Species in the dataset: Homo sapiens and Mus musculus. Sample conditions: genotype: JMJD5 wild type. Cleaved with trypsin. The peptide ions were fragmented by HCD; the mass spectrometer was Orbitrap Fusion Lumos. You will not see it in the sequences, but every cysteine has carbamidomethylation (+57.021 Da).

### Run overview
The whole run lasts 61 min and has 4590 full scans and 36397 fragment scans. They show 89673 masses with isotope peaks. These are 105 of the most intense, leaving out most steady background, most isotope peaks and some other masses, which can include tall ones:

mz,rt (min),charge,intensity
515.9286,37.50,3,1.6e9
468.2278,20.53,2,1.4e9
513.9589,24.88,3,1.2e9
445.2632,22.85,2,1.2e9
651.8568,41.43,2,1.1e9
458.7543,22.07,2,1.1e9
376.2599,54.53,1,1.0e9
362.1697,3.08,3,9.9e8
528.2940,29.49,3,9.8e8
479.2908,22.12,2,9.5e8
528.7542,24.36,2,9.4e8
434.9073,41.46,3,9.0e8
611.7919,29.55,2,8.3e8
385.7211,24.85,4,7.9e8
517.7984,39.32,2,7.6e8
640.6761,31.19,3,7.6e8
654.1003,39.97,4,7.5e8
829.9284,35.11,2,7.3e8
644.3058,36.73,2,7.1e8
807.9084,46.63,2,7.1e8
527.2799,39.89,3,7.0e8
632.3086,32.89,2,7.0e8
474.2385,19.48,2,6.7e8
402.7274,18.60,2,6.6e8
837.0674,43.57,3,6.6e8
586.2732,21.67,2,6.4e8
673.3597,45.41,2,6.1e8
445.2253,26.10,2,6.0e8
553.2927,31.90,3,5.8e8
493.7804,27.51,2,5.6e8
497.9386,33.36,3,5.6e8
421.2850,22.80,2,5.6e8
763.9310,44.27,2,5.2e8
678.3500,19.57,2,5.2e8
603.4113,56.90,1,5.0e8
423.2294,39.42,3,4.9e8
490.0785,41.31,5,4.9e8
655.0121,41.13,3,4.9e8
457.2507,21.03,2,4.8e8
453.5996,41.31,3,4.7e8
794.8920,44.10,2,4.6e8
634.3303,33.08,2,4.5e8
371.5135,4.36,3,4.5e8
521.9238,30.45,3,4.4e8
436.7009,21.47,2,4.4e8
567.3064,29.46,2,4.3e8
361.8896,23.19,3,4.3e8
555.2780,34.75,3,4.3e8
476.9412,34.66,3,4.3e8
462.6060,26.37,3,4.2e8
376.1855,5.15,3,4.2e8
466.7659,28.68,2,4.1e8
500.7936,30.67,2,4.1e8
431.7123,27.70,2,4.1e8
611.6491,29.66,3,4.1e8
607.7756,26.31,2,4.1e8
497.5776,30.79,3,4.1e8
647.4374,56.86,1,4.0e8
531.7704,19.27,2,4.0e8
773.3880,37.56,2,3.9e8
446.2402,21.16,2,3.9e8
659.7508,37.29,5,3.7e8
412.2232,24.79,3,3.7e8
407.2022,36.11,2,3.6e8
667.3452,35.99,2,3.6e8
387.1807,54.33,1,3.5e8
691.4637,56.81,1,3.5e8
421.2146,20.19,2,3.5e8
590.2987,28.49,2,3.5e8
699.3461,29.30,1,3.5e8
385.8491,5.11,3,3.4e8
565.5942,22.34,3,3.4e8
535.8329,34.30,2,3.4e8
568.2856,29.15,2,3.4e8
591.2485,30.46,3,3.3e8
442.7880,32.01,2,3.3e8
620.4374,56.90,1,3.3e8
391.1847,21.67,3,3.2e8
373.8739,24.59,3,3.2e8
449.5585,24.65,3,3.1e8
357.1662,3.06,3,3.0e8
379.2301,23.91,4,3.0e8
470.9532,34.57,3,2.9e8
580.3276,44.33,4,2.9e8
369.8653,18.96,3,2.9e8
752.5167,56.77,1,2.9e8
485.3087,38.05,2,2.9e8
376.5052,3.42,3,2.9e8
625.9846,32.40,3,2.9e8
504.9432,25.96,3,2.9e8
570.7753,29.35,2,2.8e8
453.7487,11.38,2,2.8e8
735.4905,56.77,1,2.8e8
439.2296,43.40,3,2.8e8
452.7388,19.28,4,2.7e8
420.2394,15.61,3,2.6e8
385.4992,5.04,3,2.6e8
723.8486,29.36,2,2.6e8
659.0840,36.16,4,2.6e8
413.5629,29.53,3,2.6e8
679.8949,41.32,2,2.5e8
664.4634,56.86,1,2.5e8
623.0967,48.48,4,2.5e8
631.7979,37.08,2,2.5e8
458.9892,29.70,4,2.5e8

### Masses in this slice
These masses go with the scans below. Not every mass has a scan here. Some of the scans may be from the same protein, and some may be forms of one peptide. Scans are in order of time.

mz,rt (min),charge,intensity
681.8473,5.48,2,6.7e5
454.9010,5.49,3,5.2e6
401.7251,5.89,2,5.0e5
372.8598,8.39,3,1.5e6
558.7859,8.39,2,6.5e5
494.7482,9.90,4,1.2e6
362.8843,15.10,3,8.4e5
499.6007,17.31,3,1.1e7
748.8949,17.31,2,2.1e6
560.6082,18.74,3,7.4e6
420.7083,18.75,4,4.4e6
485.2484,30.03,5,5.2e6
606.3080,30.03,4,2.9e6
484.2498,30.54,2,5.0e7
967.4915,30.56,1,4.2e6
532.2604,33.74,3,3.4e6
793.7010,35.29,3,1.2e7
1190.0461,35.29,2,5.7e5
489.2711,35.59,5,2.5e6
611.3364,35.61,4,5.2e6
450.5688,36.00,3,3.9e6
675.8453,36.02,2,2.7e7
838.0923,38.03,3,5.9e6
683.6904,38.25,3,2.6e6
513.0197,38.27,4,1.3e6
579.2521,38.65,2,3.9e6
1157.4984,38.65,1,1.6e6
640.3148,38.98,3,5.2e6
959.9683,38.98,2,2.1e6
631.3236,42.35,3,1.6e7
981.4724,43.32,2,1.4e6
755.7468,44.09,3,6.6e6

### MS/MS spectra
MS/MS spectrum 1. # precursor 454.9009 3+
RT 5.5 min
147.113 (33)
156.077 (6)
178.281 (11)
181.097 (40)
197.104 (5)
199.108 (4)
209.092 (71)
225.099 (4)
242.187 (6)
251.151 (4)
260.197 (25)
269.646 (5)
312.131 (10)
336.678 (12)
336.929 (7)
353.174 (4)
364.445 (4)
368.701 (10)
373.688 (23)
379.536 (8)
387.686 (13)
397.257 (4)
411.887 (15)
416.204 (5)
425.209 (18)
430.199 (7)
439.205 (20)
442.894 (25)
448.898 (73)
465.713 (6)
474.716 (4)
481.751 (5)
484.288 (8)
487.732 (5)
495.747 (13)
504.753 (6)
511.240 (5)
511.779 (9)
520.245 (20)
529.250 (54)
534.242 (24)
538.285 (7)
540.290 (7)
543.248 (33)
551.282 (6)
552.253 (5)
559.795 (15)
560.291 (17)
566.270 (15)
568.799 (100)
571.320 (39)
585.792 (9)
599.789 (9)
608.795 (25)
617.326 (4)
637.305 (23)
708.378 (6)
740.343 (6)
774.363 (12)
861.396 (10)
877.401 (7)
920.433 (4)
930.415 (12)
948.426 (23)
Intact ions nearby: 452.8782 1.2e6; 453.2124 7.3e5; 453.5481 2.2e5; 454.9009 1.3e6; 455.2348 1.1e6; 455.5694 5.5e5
Match: EPGGSRAHSSHLK (99%)
Explained peaks:
- y1, 147.11
- y2, 260.20
- y3, 397.26
- y4, 484.29
- y5, 571.32
- y6, 708.38
- y9++, 511.78
- y10++, 540.29
- y11++, 568.80
- y11+++, 379.54
- y12++, 617.33
- y12+++, 411.89
- b11++, 552.25
- b12++, 608.80
- y2-H2O, 242.19
- y11-H2O++, 559.80
- y11-NH3++, 560.29
- b2-H2O, 209.09
- b6-H2O, 566.27
- b7-H2O, 637.31
- b8-H2O, 774.36
- b8-H2O++, 387.69
- b9-H2O, 861.40
- b10-H2O, 948.43
- b10-H2O++, 474.72
- b11-H2O++, 543.25
- b12-H2O++, 599.79
- a2, 199.11
- precursor-H2O+++, 448.90
- int. HS-CO, 197.10
- int. HS, 225.10
- int. HL, 251.15
- int. HSS, 312.13

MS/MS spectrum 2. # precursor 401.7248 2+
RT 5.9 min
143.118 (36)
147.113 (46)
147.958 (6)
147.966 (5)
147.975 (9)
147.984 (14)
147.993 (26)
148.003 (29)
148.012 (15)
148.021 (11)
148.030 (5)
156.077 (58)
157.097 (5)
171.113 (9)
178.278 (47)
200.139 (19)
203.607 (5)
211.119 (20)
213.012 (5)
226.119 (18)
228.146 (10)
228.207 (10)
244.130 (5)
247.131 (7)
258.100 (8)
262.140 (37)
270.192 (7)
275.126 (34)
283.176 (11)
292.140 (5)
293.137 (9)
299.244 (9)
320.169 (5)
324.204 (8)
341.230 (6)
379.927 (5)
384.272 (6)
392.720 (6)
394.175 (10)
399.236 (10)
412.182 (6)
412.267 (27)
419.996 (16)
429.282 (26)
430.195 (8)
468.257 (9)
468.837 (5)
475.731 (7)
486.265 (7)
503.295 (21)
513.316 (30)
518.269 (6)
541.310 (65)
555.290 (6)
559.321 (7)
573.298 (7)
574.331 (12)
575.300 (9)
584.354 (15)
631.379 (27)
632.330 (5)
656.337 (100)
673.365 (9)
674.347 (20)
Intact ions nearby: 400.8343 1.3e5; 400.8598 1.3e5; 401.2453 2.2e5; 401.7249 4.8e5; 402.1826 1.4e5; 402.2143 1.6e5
Match: ARLAEDK (95%)
Explained peaks:
- y1, 147.11
- y2, 262.14
- y5, 575.30
- b2, 228.15
- b3, 341.23
- b4, 412.27
- b5, 541.31
- b6, 656.34
- y2-H2O, 244.13
- b2-NH3, 211.12
- b3-NH3, 324.20
- a4, 384.27
- a5, 513.32
- precursor-H2O++, 392.72

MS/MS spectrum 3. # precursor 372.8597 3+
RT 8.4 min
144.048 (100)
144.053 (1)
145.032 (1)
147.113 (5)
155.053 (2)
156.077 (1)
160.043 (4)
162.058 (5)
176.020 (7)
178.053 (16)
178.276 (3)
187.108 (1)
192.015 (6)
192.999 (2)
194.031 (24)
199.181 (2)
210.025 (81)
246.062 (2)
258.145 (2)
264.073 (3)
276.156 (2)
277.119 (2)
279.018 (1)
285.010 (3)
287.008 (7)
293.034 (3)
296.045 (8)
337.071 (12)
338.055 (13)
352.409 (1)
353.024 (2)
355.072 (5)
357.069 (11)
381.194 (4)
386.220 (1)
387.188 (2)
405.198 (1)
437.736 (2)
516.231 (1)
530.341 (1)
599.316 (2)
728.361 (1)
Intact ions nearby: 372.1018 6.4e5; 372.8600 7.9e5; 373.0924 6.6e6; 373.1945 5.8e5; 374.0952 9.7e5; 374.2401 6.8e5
Match: NQLRAEEEK (90%)
Explained peaks:
- y1, 147.11
- y2, 276.16
- y3, 405.20
- y6++, 381.19
- y7++, 437.74
- y2-H2O, 258.15
- y3-H2O, 387.19
- y4-H2O, 516.23

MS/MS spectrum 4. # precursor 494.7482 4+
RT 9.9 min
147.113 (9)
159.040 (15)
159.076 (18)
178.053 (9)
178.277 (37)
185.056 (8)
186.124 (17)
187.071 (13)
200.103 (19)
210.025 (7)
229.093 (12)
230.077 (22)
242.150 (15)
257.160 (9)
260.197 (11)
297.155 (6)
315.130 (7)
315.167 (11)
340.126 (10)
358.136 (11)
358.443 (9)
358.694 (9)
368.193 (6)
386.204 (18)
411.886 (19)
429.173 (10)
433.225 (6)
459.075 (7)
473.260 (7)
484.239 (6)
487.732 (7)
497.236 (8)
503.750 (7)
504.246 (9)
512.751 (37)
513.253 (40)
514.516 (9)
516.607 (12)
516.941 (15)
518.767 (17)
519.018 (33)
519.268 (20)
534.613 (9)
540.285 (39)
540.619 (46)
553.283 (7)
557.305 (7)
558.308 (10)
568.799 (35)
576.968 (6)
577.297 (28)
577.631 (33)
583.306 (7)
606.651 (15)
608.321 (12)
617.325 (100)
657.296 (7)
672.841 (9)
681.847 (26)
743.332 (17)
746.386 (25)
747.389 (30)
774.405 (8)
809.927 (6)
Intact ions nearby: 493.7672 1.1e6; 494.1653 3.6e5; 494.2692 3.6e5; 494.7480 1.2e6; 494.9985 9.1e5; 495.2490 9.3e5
Against scan 1, the neutral mass is about 613.28 Da heavier. Recurring here: scan 1's y1, y2, y10++, y11++, y12++ and y12+++.
Match: [+43.0058]-DAQAGKEPGGSRAHSSHLK (80%); or other (20%)
Explained peaks:
- y1, 147.11
- y2, 260.20
- y10++, 540.29
- y11++, 568.80
- y12++, 617.33
- y12+++, 411.89
- y13++, 681.85
- y15++, 774.41
- y15+++, 516.61
- y16++, 809.93
- y18+++, 606.65
- b1, 159.04
- b2, 230.08
- b3, 358.14
- b4, 429.17
- b7, 743.33
- y12-H2O++, 608.32
- y13-H2O++, 672.84
- b3-H2O, 340.13
- int. AGK, 257.16
- int. GKE-H2O, 297.16
- int. GKE, 315.17
- int. AGKE, 386.20
- y15+++ 13C, 516.94

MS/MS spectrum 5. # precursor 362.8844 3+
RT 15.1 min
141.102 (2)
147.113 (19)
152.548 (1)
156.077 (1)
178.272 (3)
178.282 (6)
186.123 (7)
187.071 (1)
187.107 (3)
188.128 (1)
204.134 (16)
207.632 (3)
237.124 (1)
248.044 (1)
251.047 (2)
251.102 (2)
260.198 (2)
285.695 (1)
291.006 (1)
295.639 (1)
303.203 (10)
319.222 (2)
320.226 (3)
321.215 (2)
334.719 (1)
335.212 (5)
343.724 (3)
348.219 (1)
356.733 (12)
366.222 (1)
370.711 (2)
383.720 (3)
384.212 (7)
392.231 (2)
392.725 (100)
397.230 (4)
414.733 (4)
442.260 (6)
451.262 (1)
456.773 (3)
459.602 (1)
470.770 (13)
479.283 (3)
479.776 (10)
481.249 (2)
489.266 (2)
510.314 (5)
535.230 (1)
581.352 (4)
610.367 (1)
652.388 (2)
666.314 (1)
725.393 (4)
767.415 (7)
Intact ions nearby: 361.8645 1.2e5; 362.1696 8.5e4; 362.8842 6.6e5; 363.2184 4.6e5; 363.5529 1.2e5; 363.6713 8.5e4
Match: no reliable match

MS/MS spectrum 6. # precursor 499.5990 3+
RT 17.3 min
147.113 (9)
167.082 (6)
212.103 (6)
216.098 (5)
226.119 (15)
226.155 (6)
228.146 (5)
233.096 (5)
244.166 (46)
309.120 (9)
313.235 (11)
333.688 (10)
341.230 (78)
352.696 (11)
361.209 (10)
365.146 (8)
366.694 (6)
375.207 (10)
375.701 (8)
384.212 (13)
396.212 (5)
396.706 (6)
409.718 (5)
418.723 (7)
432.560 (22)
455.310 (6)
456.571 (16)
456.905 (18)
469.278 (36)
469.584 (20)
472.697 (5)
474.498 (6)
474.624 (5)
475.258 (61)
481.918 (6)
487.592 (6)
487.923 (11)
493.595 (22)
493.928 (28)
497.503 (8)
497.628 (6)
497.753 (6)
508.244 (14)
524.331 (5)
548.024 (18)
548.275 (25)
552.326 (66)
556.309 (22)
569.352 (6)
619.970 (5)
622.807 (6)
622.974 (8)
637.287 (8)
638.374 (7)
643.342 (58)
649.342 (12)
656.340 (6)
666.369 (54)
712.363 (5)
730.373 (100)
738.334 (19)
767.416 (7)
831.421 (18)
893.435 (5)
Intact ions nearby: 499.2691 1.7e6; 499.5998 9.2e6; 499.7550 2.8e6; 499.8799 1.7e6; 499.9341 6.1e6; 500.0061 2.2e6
Match: RALPNNTSSSPQPK (99%)
Explained peaks:
- y1, 147.11
- y2, 244.17
- y4, 469.28
- y5, 556.31
- y6, 643.34
- y7, 730.37
- y8, 831.42
- b2, 228.15
- b3, 341.23
- b5, 552.33
- b6, 666.37
- b6++, 333.69
- b7, 767.42
- b7++, 384.21
- y2-H2O, 226.16
- y7-H2O, 712.36
- b6-NH3, 649.34
- b7-H2O++, 375.21
- b7-NH3++, 375.70
- b8-H2O++, 418.72
- a3, 313.24
- a5, 524.33
- a6, 638.37
- precursor-H2O+++, 493.60
- precursor-NH3+++, 493.93
- int. PN, 212.10
- int. NT, 216.10
- int. PQ, 226.12

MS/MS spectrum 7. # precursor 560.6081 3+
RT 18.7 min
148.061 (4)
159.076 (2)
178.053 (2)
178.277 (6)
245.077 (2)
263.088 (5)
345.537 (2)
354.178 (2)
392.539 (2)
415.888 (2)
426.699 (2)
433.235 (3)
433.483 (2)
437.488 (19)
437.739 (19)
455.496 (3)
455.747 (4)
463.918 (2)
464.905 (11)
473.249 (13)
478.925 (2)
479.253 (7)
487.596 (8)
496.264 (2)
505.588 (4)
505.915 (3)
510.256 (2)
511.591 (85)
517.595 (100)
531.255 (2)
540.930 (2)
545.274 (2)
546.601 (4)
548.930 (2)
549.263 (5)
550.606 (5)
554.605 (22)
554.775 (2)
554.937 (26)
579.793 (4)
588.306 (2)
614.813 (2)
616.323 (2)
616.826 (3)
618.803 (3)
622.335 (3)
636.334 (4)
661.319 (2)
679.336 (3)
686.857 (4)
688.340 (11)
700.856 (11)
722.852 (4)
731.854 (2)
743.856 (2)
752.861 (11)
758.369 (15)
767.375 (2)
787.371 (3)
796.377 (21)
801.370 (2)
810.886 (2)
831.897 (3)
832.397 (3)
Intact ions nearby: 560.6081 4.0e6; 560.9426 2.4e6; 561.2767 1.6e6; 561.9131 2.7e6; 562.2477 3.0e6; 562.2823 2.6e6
Match: ASERQYQRRLEDE (99%)
Explained peaks:
- y1, 148.06
- y2, 263.09
- y5, 661.32
- y8++, 554.78
- y9++, 618.80
- y10+++, 464.91
- b2, 159.08
- b8++, 510.26
- b9++, 588.31
- y2-H2O, 245.08
- y10-NH3++, 688.34
- y11-NH3++, 752.86
- y12-NH3++, 796.38
- b9-NH3++, 579.79
- b10-NH3++, 636.33
- b11-NH3++, 700.86
- b12-NH3++, 758.37
- precursor-H2O+++, 554.61
- precursor-NH3+++, 554.94

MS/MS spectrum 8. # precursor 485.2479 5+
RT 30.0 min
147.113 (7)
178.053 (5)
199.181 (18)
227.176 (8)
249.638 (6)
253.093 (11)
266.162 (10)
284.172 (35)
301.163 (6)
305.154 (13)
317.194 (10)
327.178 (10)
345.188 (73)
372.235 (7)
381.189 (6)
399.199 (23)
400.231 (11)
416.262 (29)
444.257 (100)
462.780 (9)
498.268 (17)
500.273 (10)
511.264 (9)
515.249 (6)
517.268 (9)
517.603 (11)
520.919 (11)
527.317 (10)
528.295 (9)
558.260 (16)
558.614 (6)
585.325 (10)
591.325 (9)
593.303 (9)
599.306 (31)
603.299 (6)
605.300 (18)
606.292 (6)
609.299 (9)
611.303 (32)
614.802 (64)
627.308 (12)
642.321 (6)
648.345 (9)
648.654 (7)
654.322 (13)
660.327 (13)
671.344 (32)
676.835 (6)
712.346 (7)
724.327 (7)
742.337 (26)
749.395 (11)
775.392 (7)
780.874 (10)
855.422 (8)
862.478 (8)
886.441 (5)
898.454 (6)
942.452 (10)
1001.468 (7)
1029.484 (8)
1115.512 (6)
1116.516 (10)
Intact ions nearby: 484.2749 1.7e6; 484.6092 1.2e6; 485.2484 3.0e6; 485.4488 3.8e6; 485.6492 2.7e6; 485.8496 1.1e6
Match: RSTVFGTLHVAHSSSLDEVDHK (99%)
Explained peaks:
- y1, 147.11
- y2, 284.17
- y3, 399.20
- y4, 498.27
- y4++, 249.64
- y5, 627.31
- y6, 742.34
- y7, 855.42
- y8, 942.45
- y9, 1029.48
- y9++, 515.25
- y10, 1116.52
- y13++, 712.35
- y14++, 780.87
- y14+++, 520.92
- y15+++, 558.61
- y17+++, 611.30
- y18+++, 660.33
- b3, 345.19
- b4, 444.26
- b5, 591.33
- b6, 648.35
- b7, 749.40
- b8, 862.48
- b9++, 500.27
- b11++, 585.33
- b17++, 898.45
- b17+++, 599.31
- b18+++, 642.32
- y2-H2O, 266.16
- y3-H2O, 381.19
- y5-H2O, 609.30
- y5-H2O++, 305.15
- y6-H2O, 724.33
- b3-H2O, 327.18
- b15-H2O++, 775.39
- a3, 317.19
- a4, 416.26
- int. DH, 253.09

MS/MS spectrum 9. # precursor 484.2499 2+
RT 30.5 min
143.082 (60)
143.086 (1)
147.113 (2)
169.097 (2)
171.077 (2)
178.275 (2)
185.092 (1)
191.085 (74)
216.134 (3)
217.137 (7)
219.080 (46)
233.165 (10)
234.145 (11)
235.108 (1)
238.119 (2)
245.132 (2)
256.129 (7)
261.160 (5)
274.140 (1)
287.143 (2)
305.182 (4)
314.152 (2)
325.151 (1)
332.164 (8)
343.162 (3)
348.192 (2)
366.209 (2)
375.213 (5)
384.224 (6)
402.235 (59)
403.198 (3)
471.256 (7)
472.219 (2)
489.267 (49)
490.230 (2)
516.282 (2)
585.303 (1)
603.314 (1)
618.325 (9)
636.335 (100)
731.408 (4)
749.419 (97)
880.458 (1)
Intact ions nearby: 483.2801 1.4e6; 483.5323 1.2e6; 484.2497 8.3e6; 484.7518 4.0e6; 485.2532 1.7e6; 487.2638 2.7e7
Match: SMIFSPASK (99%)
Explained peaks:
- y1, 147.11
- y2, 234.15
- y3, 305.18
- y4, 402.24
- y5, 489.27
- y6, 636.34
- y7, 749.42
- y7++, 375.21
- y8, 880.46
- b2, 219.08
- b3, 332.16
- y2-H2O, 216.13
- y4-H2O, 384.22
- y5-H2O, 471.26
- y6-H2O, 618.33
- y7-H2O, 731.41
- y7-H2O++, 366.21
- b3-H2O, 314.15
- a2, 191.09
- int. PA, 169.10
- int. SP, 185.09
- int. MI-CO, 217.14
- int. IF-CO, 233.17
- int. FS, 235.11
- int. SPA-H2O, 238.12
- int. MI, 245.13
- int. SPA, 256.13
- int. IF, 261.16
- int. SPAS, 343.16
- int. IFS, 348.19
- int. FSPA, 403.20

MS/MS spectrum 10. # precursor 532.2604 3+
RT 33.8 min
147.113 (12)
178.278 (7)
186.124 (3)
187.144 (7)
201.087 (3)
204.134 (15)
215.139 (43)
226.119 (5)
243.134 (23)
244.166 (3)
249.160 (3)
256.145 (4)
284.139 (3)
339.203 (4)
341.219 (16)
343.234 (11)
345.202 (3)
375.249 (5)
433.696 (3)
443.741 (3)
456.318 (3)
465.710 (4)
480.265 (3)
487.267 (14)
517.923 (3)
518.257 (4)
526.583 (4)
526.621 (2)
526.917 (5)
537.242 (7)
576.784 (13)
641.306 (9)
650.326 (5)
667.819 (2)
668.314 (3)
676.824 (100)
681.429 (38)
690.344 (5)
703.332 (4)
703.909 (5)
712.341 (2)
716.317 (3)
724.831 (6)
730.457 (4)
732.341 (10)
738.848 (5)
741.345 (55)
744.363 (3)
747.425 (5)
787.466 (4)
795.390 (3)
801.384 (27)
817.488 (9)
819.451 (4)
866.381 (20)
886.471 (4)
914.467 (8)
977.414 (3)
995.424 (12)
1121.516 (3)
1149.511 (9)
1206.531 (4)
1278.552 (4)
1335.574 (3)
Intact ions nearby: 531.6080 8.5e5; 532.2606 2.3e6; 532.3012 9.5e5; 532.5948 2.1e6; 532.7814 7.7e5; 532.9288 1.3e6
Match: LEAEMRTYNPWGK (98%)
Explained peaks:
- y1, 147.11
- y2, 204.13
- y4, 487.27
- y9++, 576.78
- y10++, 641.31
- y11++, 676.82
- y12++, 741.35
- b2, 243.13
- b12++, 724.83
- y2-H2O, 186.12
- y11-H2O++, 667.82
- y11-NH3++, 668.31
- y12-H2O++, 732.34
- b6-H2O, 712.34
- b12-NH3++, 716.32
- a2, 215.14
- precursor-NH3+++, 526.58
- int. EA, 201.09
- int. PW-CO, 256.15
- int. PW, 284.14
- precursor-NH3+++ 13C, 526.92

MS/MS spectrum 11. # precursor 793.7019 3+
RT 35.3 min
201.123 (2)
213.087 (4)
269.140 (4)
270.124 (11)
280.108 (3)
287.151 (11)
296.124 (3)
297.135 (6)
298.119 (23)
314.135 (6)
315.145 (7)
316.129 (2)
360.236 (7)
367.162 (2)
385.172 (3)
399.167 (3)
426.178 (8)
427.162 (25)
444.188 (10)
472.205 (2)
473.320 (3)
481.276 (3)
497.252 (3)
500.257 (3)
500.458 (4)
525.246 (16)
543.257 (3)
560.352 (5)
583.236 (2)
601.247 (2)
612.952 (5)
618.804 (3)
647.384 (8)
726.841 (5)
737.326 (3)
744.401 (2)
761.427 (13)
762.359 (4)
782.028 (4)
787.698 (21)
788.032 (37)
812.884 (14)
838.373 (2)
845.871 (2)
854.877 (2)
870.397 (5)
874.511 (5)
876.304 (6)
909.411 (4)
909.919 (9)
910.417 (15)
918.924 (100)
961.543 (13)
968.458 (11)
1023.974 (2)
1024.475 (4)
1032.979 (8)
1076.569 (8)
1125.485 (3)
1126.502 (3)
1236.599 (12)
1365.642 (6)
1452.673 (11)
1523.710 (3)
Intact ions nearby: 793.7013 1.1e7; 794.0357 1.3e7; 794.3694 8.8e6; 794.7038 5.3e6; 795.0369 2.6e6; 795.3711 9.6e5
Match: QWEVPDTASECDSLNSSIGRK (99%)
Explained peaks:
- y3, 360.24
- y4, 473.32
- y5, 560.35
- y6, 647.38
- y7, 761.43
- y8, 874.51
- y9, 961.54
- y9++, 481.28
- y10, 1076.57
- y11, 1236.60
- y11++, 618.80
- y12, 1365.64
- y13, 1452.67
- y13++, 726.84
- y14, 1523.71
- y14++, 762.36
- y15++, 812.88
- y16++, 870.40
- y17++, 918.92
- y18++, 968.46
- y19++, 1032.98
- b2, 315.15
- b3, 444.19
- b4, 543.26
- y7-NH3, 744.40
- y17-H2O++, 909.92
- y17-NH3++, 910.42
- y19-H2O++, 1023.97
- y19-NH3++, 1024.48
- b2-H2O, 297.14
- b2-NH3, 298.12
- b3-H2O, 426.18
- b3-NH3, 427.16
- b4-H2O, 525.25
- b6-H2O, 737.33
- b7-H2O, 838.37
- b8-H2O, 909.41
- b10-H2O, 1125.49
- a2, 287.15
- precursor-H2O+++, 787.70
- precursor-NH3+++, 788.03
- int. SL, 201.12
- int. PD, 213.09
- int. PDT-H2O, 296.12
- int. PDT, 314.14
- int. WE, 316.13
- int. PDTA, 385.17
- int. PDTAS, 472.21
- int. PDTASE, 601.25

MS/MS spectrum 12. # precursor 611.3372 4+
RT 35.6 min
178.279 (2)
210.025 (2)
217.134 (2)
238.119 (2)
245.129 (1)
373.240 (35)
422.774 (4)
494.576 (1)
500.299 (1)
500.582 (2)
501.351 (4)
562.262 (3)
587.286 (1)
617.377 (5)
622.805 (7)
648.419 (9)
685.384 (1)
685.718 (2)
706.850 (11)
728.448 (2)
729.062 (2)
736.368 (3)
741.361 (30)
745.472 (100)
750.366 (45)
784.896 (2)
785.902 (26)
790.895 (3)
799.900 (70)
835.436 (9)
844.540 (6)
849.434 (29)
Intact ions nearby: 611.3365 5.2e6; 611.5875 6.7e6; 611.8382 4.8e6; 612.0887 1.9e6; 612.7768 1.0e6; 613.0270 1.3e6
Match: REFEPASAREAPASVVPFVRVK (90%)
Explained peaks:
- y4, 501.35
- y5, 648.42
- y6, 745.47
- y6++, 373.24
- y7, 844.54
- y7++, 422.77
- b4, 562.26
- b10++, 587.29
- b11++, 622.81
- b13++, 706.85
- b14++, 750.37
- b14+++, 500.58
- b15++, 799.90
- b16++, 849.43
- y6-NH3, 728.45
- b14-H2O++, 741.36
- b15-H2O++, 790.90
- int. PF-CO, 217.13
- int. PF, 245.13
- int. PFVR, 500.30

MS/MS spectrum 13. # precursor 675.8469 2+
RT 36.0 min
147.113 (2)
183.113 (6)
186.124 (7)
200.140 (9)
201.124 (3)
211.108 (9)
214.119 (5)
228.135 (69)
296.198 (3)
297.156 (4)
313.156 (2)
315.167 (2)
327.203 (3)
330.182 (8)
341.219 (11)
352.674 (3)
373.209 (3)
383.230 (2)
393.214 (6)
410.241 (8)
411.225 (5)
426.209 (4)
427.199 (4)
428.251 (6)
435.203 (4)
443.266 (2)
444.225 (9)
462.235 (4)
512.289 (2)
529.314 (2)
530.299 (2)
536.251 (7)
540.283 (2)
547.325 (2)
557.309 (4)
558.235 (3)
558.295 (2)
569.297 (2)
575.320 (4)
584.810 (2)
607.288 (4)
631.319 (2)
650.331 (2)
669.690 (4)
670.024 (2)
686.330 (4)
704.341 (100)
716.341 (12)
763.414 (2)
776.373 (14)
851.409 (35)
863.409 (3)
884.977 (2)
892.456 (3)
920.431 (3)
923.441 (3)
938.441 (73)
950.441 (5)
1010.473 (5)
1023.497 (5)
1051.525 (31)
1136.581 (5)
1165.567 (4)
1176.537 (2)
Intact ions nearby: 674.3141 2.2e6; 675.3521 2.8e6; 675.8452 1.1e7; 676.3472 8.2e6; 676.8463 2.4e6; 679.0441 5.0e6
Match: NVIMELSEMRK via the M+1 peak (60%); or other (40%)
Explained peaks:
- y1, 147.11
- y5, 650.33
- y6, 763.41
- y7, 892.46
- y8, 1023.50
- y9, 1136.58
- b2, 214.12
- b3, 327.20
- y6-H2O++, 373.21
- a2, 186.12

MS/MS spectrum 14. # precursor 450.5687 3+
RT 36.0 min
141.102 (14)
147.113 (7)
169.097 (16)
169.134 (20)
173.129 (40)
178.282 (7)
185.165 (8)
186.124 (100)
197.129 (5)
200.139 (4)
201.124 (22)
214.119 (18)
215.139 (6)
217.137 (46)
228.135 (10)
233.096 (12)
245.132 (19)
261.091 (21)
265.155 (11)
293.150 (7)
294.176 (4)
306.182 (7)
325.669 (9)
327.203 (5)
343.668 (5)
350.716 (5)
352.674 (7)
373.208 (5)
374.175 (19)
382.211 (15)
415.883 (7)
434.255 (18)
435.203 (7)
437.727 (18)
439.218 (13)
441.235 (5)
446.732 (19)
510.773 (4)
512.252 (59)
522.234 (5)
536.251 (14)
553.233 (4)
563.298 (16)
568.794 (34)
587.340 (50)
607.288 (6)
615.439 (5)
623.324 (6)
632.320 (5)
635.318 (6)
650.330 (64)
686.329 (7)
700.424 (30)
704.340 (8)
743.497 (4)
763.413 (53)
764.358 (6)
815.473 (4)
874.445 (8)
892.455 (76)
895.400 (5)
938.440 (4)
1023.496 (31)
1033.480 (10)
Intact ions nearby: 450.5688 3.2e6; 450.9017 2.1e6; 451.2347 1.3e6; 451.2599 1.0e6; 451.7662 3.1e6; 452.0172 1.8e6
Match: NVIMELSEMRK (99%)
Explained peaks:
- y1, 147.11
- y3, 434.26
- y4, 563.30
- y5, 650.33
- y5++, 325.67
- y6, 763.41
- y6++, 382.21
- y7, 892.46
- y7++, 446.73
- y8, 1023.50
- y8++, 512.25
- y9++, 568.79
- b2, 214.12
- b3, 327.20
- y5-H2O, 632.32
- y6-H2O++, 373.21
- y7-H2O, 874.45
- y7-H2O++, 437.73
- a2, 186.12
- int. LS-CO, 173.13
- int. LS, 201.12
- int. IM-CO, 217.14
- int. ME-CO, 233.10
- int. IM, 245.13
- int. ME, 261.09
- int. IME, 374.18

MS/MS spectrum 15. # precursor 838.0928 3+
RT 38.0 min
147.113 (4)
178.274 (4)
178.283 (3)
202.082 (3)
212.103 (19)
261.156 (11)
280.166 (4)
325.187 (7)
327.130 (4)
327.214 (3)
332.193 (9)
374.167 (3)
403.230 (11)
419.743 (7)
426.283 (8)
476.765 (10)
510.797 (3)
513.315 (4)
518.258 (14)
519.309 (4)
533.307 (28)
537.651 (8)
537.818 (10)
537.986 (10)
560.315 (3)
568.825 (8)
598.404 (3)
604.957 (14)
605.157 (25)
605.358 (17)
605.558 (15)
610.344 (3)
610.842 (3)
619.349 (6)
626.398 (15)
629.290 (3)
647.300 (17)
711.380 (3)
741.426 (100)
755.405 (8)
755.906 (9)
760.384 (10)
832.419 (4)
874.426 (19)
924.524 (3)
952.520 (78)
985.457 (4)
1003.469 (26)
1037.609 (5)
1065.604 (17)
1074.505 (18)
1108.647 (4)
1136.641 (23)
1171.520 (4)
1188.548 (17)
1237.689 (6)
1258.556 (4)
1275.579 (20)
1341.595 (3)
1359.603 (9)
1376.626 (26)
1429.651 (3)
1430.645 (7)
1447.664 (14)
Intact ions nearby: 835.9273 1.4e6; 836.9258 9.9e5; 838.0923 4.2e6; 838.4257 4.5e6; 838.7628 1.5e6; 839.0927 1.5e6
Match: RAVVSLDPNLATSNAENLEDAANK (99%)
Explained peaks:
- y1, 147.11
- y2, 261.16
- y3, 332.19
- y4, 403.23
- y5, 518.26
- y6, 647.30
- y7, 760.38
- y8, 874.43
- y9, 1003.47
- y10, 1074.51
- y11, 1188.55
- y12, 1275.58
- y13, 1376.63
- y14, 1447.66
- b3, 327.21
- b4, 426.28
- b5, 513.32
- b6, 626.40
- b7, 741.43
- b8++, 419.74
- b9, 952.52
- b9++, 476.77
- b10, 1065.60
- b10++, 533.31
- b11, 1136.64
- b11++, 568.83
- b12, 1237.69
- b12++, 619.35
- b15++, 755.41
- y6-H2O, 629.29
- y9-H2O, 985.46
- y11-NH3, 1171.52
- y12-NH3, 1258.56
- y13-NH3, 1359.60
- y14-H2O, 1429.65
- y14-NH3, 1430.65
- b11-NH3++, 560.32
- b12-H2O++, 610.34
- b14-NH3++, 711.38
- a6, 598.40
- a9, 924.52
- a10, 1037.61
- a11, 1108.65
- precursor-NH3+++, 832.42
- int. SN, 202.08
- int. PN, 212.10
- int. PNL, 325.19
- int. DPN, 327.13
- int. ATSN, 374.17
- b12-H2O++ 13C, 610.84
- b15++ 13C, 755.91

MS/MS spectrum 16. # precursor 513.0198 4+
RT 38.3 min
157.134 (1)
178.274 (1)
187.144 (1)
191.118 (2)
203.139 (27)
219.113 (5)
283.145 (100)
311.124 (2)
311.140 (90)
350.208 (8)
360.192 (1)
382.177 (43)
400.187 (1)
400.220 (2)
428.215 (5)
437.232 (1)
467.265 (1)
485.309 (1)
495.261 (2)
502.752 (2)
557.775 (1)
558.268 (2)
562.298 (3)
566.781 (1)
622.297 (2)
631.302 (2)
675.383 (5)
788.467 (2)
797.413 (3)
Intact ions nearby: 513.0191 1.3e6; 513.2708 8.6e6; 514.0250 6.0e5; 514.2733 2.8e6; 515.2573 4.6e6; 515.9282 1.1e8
Match: YRLELLEQMAEQQRNK (90%)
Explained peaks:
- y7++, 437.23
- y8++, 502.75
- y9++, 566.78
- y10++, 631.30
- b4, 562.30
- b5, 675.38
- b6, 788.47
- y9-H2O++, 557.78
- y9-NH3++, 558.27
- y10-H2O++, 622.30

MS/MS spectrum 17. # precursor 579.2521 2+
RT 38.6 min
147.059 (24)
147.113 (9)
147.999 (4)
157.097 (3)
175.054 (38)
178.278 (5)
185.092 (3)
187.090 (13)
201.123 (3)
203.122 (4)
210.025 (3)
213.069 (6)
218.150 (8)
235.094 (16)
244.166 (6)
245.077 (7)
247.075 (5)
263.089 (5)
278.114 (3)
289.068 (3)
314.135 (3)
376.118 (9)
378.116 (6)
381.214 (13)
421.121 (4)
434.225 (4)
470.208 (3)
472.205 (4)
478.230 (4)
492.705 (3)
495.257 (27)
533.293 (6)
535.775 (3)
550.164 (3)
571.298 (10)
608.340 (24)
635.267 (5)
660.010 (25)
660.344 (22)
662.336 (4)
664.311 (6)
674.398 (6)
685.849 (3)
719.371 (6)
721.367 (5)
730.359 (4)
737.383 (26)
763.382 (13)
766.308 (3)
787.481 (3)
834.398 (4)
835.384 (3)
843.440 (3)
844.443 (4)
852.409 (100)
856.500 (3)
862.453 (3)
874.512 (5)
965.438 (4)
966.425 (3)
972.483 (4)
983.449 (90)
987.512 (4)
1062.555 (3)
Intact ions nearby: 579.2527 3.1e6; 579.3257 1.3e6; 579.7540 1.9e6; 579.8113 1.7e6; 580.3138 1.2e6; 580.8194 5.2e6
Match: [+43.0058]-MMDEINYAK (85%); or other (15%)
Explained peaks:
- y1, 147.11
- y2, 218.15
- y3, 381.21
- y4, 495.26
- y5, 608.34
- y6, 737.38
- y7, 852.41
- y8, 983.45
- b1, 175.05
- b3, 421.12
- b4, 550.16
- y2-NH3, 201.12
- y4-NH3, 478.23
- y6-H2O, 719.37
- y7-H2O, 834.40
- y7-NH3, 835.38
- y8-H2O, 965.44
- y8-NH3, 966.43
- a1, 147.06
- int. DE, 245.08
- int. MD, 247.08
- int. NY, 278.11
- int. MDE, 376.12
- int. DEIN, 472.21

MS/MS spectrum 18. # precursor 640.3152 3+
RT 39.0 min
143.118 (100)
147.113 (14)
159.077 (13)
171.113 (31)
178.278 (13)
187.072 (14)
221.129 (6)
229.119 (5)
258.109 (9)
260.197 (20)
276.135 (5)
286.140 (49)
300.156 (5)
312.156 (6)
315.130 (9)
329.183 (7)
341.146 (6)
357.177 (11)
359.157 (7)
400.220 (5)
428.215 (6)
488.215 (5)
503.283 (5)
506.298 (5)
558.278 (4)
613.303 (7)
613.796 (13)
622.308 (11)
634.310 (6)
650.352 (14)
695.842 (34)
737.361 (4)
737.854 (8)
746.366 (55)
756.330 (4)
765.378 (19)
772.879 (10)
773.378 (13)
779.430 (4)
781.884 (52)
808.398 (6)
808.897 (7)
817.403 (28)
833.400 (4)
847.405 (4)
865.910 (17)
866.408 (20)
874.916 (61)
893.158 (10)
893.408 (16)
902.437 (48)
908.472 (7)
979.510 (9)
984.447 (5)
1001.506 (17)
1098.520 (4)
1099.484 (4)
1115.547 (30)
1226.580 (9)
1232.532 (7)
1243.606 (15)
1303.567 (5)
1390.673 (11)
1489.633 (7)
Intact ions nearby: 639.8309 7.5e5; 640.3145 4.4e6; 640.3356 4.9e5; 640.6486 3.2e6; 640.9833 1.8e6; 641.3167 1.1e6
Match: GLDAATFQNVHDFNELK (99%)
Explained peaks:
- y1, 147.11
- y2, 260.20
- y4, 503.28
- y5, 650.35
- y6, 765.38
- y7, 902.44
- y8, 1001.51
- y9, 1115.55
- y9++, 558.28
- y10, 1243.61
- y10++, 622.31
- y11, 1390.67
- y11++, 695.84
- y12++, 746.37
- y13++, 781.88
- y14++, 817.40
- y15++, 874.92
- b2, 171.11
- b3, 286.14
- b4, 357.18
- b5, 428.22
- y9-NH3, 1098.52
- y10-NH3, 1226.58
- y10-H2O++, 613.30
- y10-NH3++, 613.80
- y12-H2O++, 737.36
- y12-NH3++, 737.85
- y13-H2O++, 772.88
- y13-NH3++, 773.38
- y14-H2O++, 808.40
- y14-NH3++, 808.90
- y15-H2O++, 865.91
- y15-NH3++, 866.41
- a2, 143.12
- a4, 329.18
- a5, 400.22
- precursor-H2O+++, 634.31
- int. DA-CO, 159.08
- int. DA, 187.07
- int. LD, 229.12
- int. DAA, 258.11
- int. FQ, 276.14
- int. LDA, 300.16
- int. DAAT, 359.16

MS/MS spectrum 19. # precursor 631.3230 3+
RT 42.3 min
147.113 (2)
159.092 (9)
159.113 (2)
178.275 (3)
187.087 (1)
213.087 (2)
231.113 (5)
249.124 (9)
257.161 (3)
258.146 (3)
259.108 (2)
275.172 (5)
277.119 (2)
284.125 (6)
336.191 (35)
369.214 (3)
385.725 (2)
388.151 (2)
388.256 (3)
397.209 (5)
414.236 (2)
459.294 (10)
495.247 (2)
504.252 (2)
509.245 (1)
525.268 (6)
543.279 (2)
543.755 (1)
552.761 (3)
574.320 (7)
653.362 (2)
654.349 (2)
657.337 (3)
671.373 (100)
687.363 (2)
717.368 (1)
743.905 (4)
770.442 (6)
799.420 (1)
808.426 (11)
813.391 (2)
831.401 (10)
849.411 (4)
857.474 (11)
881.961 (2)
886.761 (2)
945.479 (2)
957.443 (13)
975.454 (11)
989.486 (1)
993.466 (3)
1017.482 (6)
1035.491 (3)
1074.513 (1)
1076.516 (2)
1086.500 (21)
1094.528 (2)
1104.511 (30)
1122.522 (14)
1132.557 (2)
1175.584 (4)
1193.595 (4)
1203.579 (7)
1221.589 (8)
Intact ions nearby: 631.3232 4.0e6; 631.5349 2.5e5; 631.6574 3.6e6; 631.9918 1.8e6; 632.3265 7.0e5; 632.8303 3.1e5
Match: EFELRSSWSVPDALQK (99%)
Explained peaks:
- y1, 147.11
- y2, 275.17
- y3, 388.26
- y4, 459.29
- y5, 574.32
- y6, 671.37
- y6++, 336.19
- y7, 770.44
- y7++, 385.73
- y8, 857.47
- y12++, 687.36
- y13++, 743.91
- y14++, 808.43
- y15++, 881.96
- b2, 277.12
- b7, 849.41
- b8, 1035.49
- b9, 1122.52
- b10, 1221.59
- y2-H2O, 257.16
- y2-NH3, 258.15
- y6-H2O, 653.36
- y6-NH3, 654.35
- y14-H2O++, 799.42
- b2-H2O, 259.11
- b3-H2O, 388.15
- b5-H2O, 657.34
- b7-H2O, 831.40
- b8-H2O, 1017.48
- b8-H2O++, 509.25
- b9-H2O, 1104.51
- b9-H2O++, 552.76
- b10-H2O, 1203.58
- a2, 249.12
- a9, 1094.53
- a10, 1193.60
- int. PD, 213.09
- int. PDA, 284.13
- int. PDAL, 397.21
- int. PDALQ, 525.27
- W immonium, 159.09

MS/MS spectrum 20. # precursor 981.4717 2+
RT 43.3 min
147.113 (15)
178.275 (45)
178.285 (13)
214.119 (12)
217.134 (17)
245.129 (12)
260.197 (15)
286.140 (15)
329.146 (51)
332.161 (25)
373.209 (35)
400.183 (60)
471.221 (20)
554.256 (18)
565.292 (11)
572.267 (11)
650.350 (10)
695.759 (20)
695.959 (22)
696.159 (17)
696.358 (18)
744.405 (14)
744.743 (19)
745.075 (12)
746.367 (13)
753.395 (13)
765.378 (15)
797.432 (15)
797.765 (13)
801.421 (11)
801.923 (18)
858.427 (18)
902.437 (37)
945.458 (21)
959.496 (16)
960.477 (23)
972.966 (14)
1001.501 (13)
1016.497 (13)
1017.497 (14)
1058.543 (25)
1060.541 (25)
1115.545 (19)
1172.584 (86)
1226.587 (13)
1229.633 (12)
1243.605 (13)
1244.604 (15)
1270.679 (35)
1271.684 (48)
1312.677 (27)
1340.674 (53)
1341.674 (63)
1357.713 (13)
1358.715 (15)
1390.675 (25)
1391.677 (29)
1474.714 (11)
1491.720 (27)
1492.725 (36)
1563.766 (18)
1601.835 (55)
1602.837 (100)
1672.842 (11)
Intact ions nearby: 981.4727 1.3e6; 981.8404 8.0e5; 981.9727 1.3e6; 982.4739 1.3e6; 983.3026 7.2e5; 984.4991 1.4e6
Compared with scan 18, this peptide measures about 43.01 Da heavier. Shared peaks include that scan's y5, y6, y7, y8, y9, y10, y11 and y12++. Moved by the same mass: that scan's b2 to 214.12, b3 to 329.15, b4 to 400.18, b5 to 471.22.
Match: [+43.0058]-GLDAATFQNVHDFNELK (90%)
Explained peaks:
- y1, 147.11
- y2, 260.20
- y5, 650.35
- y6, 765.38
- y7, 902.44
- y8, 1001.50
- y9, 1115.55
- y10, 1243.61
- y11, 1390.68
- y12, 1491.72
- y12++, 746.37
- b2, 214.12
- b3, 329.15
- b4, 400.18
- b5, 471.22
- b6, 572.27
- y10-NH3, 1226.59
- b6-H2O, 554.26
- precursor-NH3++, 972.97
- y10 13C, 1244.60
- y11 13C, 1391.68
- y12 13C, 1492.73

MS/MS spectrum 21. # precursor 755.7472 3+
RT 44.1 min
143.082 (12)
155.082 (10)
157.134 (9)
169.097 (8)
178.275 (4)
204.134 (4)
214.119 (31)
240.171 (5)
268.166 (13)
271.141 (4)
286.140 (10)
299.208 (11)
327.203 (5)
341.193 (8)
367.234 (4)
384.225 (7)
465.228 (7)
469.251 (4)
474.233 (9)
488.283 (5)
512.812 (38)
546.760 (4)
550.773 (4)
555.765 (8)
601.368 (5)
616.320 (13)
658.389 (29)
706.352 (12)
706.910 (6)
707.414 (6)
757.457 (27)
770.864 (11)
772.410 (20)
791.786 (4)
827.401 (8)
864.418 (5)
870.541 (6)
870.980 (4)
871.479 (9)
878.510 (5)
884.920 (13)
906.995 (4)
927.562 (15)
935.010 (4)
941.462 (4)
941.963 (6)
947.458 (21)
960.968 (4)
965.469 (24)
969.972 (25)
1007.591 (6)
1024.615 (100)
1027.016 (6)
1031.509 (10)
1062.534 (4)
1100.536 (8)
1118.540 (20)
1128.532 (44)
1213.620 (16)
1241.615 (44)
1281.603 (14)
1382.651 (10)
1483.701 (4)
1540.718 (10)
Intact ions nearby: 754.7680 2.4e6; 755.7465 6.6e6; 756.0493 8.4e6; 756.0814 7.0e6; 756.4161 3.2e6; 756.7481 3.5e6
Match: LSRAYDGTTYLPGIVGLNNIK (99%)
Explained peaks:
- y4, 488.28
- y5, 601.37
- y6, 658.39
- y7, 757.46
- y8, 870.54
- y9, 927.56
- y10, 1024.62
- y10++, 512.81
- b6, 706.35
- b8, 864.42
- b9, 965.47
- b10, 1128.53
- b11, 1241.62
- y10-NH3, 1007.59
- b9-H2O, 947.46
- b9-H2O++, 474.23
- b10-H2O++, 555.77
- a10, 1100.54
- a11, 1213.62
- int. PG, 155.08
- int. LPG, 268.17
- int. GIVG, 327.20
- int. PGIV, 367.23
- int. VGLN, 384.23

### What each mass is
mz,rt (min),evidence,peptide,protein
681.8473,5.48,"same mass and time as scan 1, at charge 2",EPGGSRAHSSHLK,TP53
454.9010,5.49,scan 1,EPGGSRAHSSHLK,TP53
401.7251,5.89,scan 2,ARLAEDK,CSPP1 (or a close relative)
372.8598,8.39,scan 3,NQLRAEEEK,CSPP1
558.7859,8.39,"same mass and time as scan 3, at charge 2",NQLRAEEEK,CSPP1
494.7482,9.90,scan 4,[+43.0058]-DAQAGKEPGGSRAHSSHLK (uncertain),"TP53, if the peptide is right"
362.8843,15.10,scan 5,unknown,-
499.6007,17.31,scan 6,RALPNNTSSSPQPK,TP53
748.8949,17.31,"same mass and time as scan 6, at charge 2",RALPNNTSSSPQPK,TP53
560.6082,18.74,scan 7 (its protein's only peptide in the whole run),ASERQYQRRLEDE,UQCC5 (rests on one peptide)
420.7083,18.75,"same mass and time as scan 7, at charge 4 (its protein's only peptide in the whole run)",ASERQYQRRLEDE,UQCC5 (rests on one peptide)
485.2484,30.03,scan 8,RSTVFGTLHVAHSSSLDEVDHK,STIM2
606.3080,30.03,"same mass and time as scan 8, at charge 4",RSTVFGTLHVAHSSSLDEVDHK,STIM2
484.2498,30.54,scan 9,SMIFSPASK,STIM2
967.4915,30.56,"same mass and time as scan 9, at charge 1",SMIFSPASK,STIM2
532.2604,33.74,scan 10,LEAEMRTYNPWGK,CSPP1
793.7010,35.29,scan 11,QWEVPDTASECDSLNSSIGRK,STIM2
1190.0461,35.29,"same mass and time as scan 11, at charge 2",QWEVPDTASECDSLNSSIGRK,STIM2
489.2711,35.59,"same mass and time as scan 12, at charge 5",REFEPASAREAPASVVPFVRVK,USP39
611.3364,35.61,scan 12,REFEPASAREAPASVVPFVRVK,USP39
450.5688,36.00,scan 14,NVIMELSEMRK,CSPP1
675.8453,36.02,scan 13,NVIMELSEMRK via the M+1 peak (uncertain),"CSPP1, if the peptide is right"
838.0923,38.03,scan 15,RAVVSLDPNLATSNAENLEDAANK,CSPP1
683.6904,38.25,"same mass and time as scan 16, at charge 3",YRLELLEQMAEQQRNK,CSPP1
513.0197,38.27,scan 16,YRLELLEQMAEQQRNK,CSPP1
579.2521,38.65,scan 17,[+43.0058]-MMDEINYAK,STIM2
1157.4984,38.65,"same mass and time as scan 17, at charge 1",[+43.0058]-MMDEINYAK,STIM2
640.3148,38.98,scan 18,GLDAATFQNVHDFNELK,CSPP1
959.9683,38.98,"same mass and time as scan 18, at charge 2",GLDAATFQNVHDFNELK,CSPP1
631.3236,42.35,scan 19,EFELRSSWSVPDALQK,STIM2
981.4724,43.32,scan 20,[+43.0058]-GLDAATFQNVHDFNELK,CSPP1
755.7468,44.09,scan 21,LSRAYDGTTYLPGIVGLNNIK,USP39

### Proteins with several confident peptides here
- Scans 1 and 6: 2 peptides of Cellular tumor antigen p53 (TP53, P04637). These scans cover residues 306-319 and 358-370 of its 393 residues. Scan 4 may belong here too.
- Scans 2, 3, 10, 14, 15, 16, 18 and 20: 7 peptides of Centrosome and spindle pole-associated protein 1 (CSPP1, Q1MSJ5). These scans cover residues 50-56, 423-438, 661-673, 714-737, 928-936, 938-948 and 1001-1017 of its 1256 residues. 1 of the peptides could also come from a close relative. Scan 13 may belong here too.
- Scans 8, 9, 11, 17 and 19: 5 peptides of Stromal interaction molecule 2 (STIM2, Q9P246). These scans cover residues 290-298, 338-353, 391-412, 587-607 and 661-669 of its 746 residues.
- Scans 12 and 21: 2 peptides of Ubiquitin carboxyl-terminal hydrolase 39 (USP39, Q53GS9). These scans cover residues 52-73 and 211-231 of its 565 residues.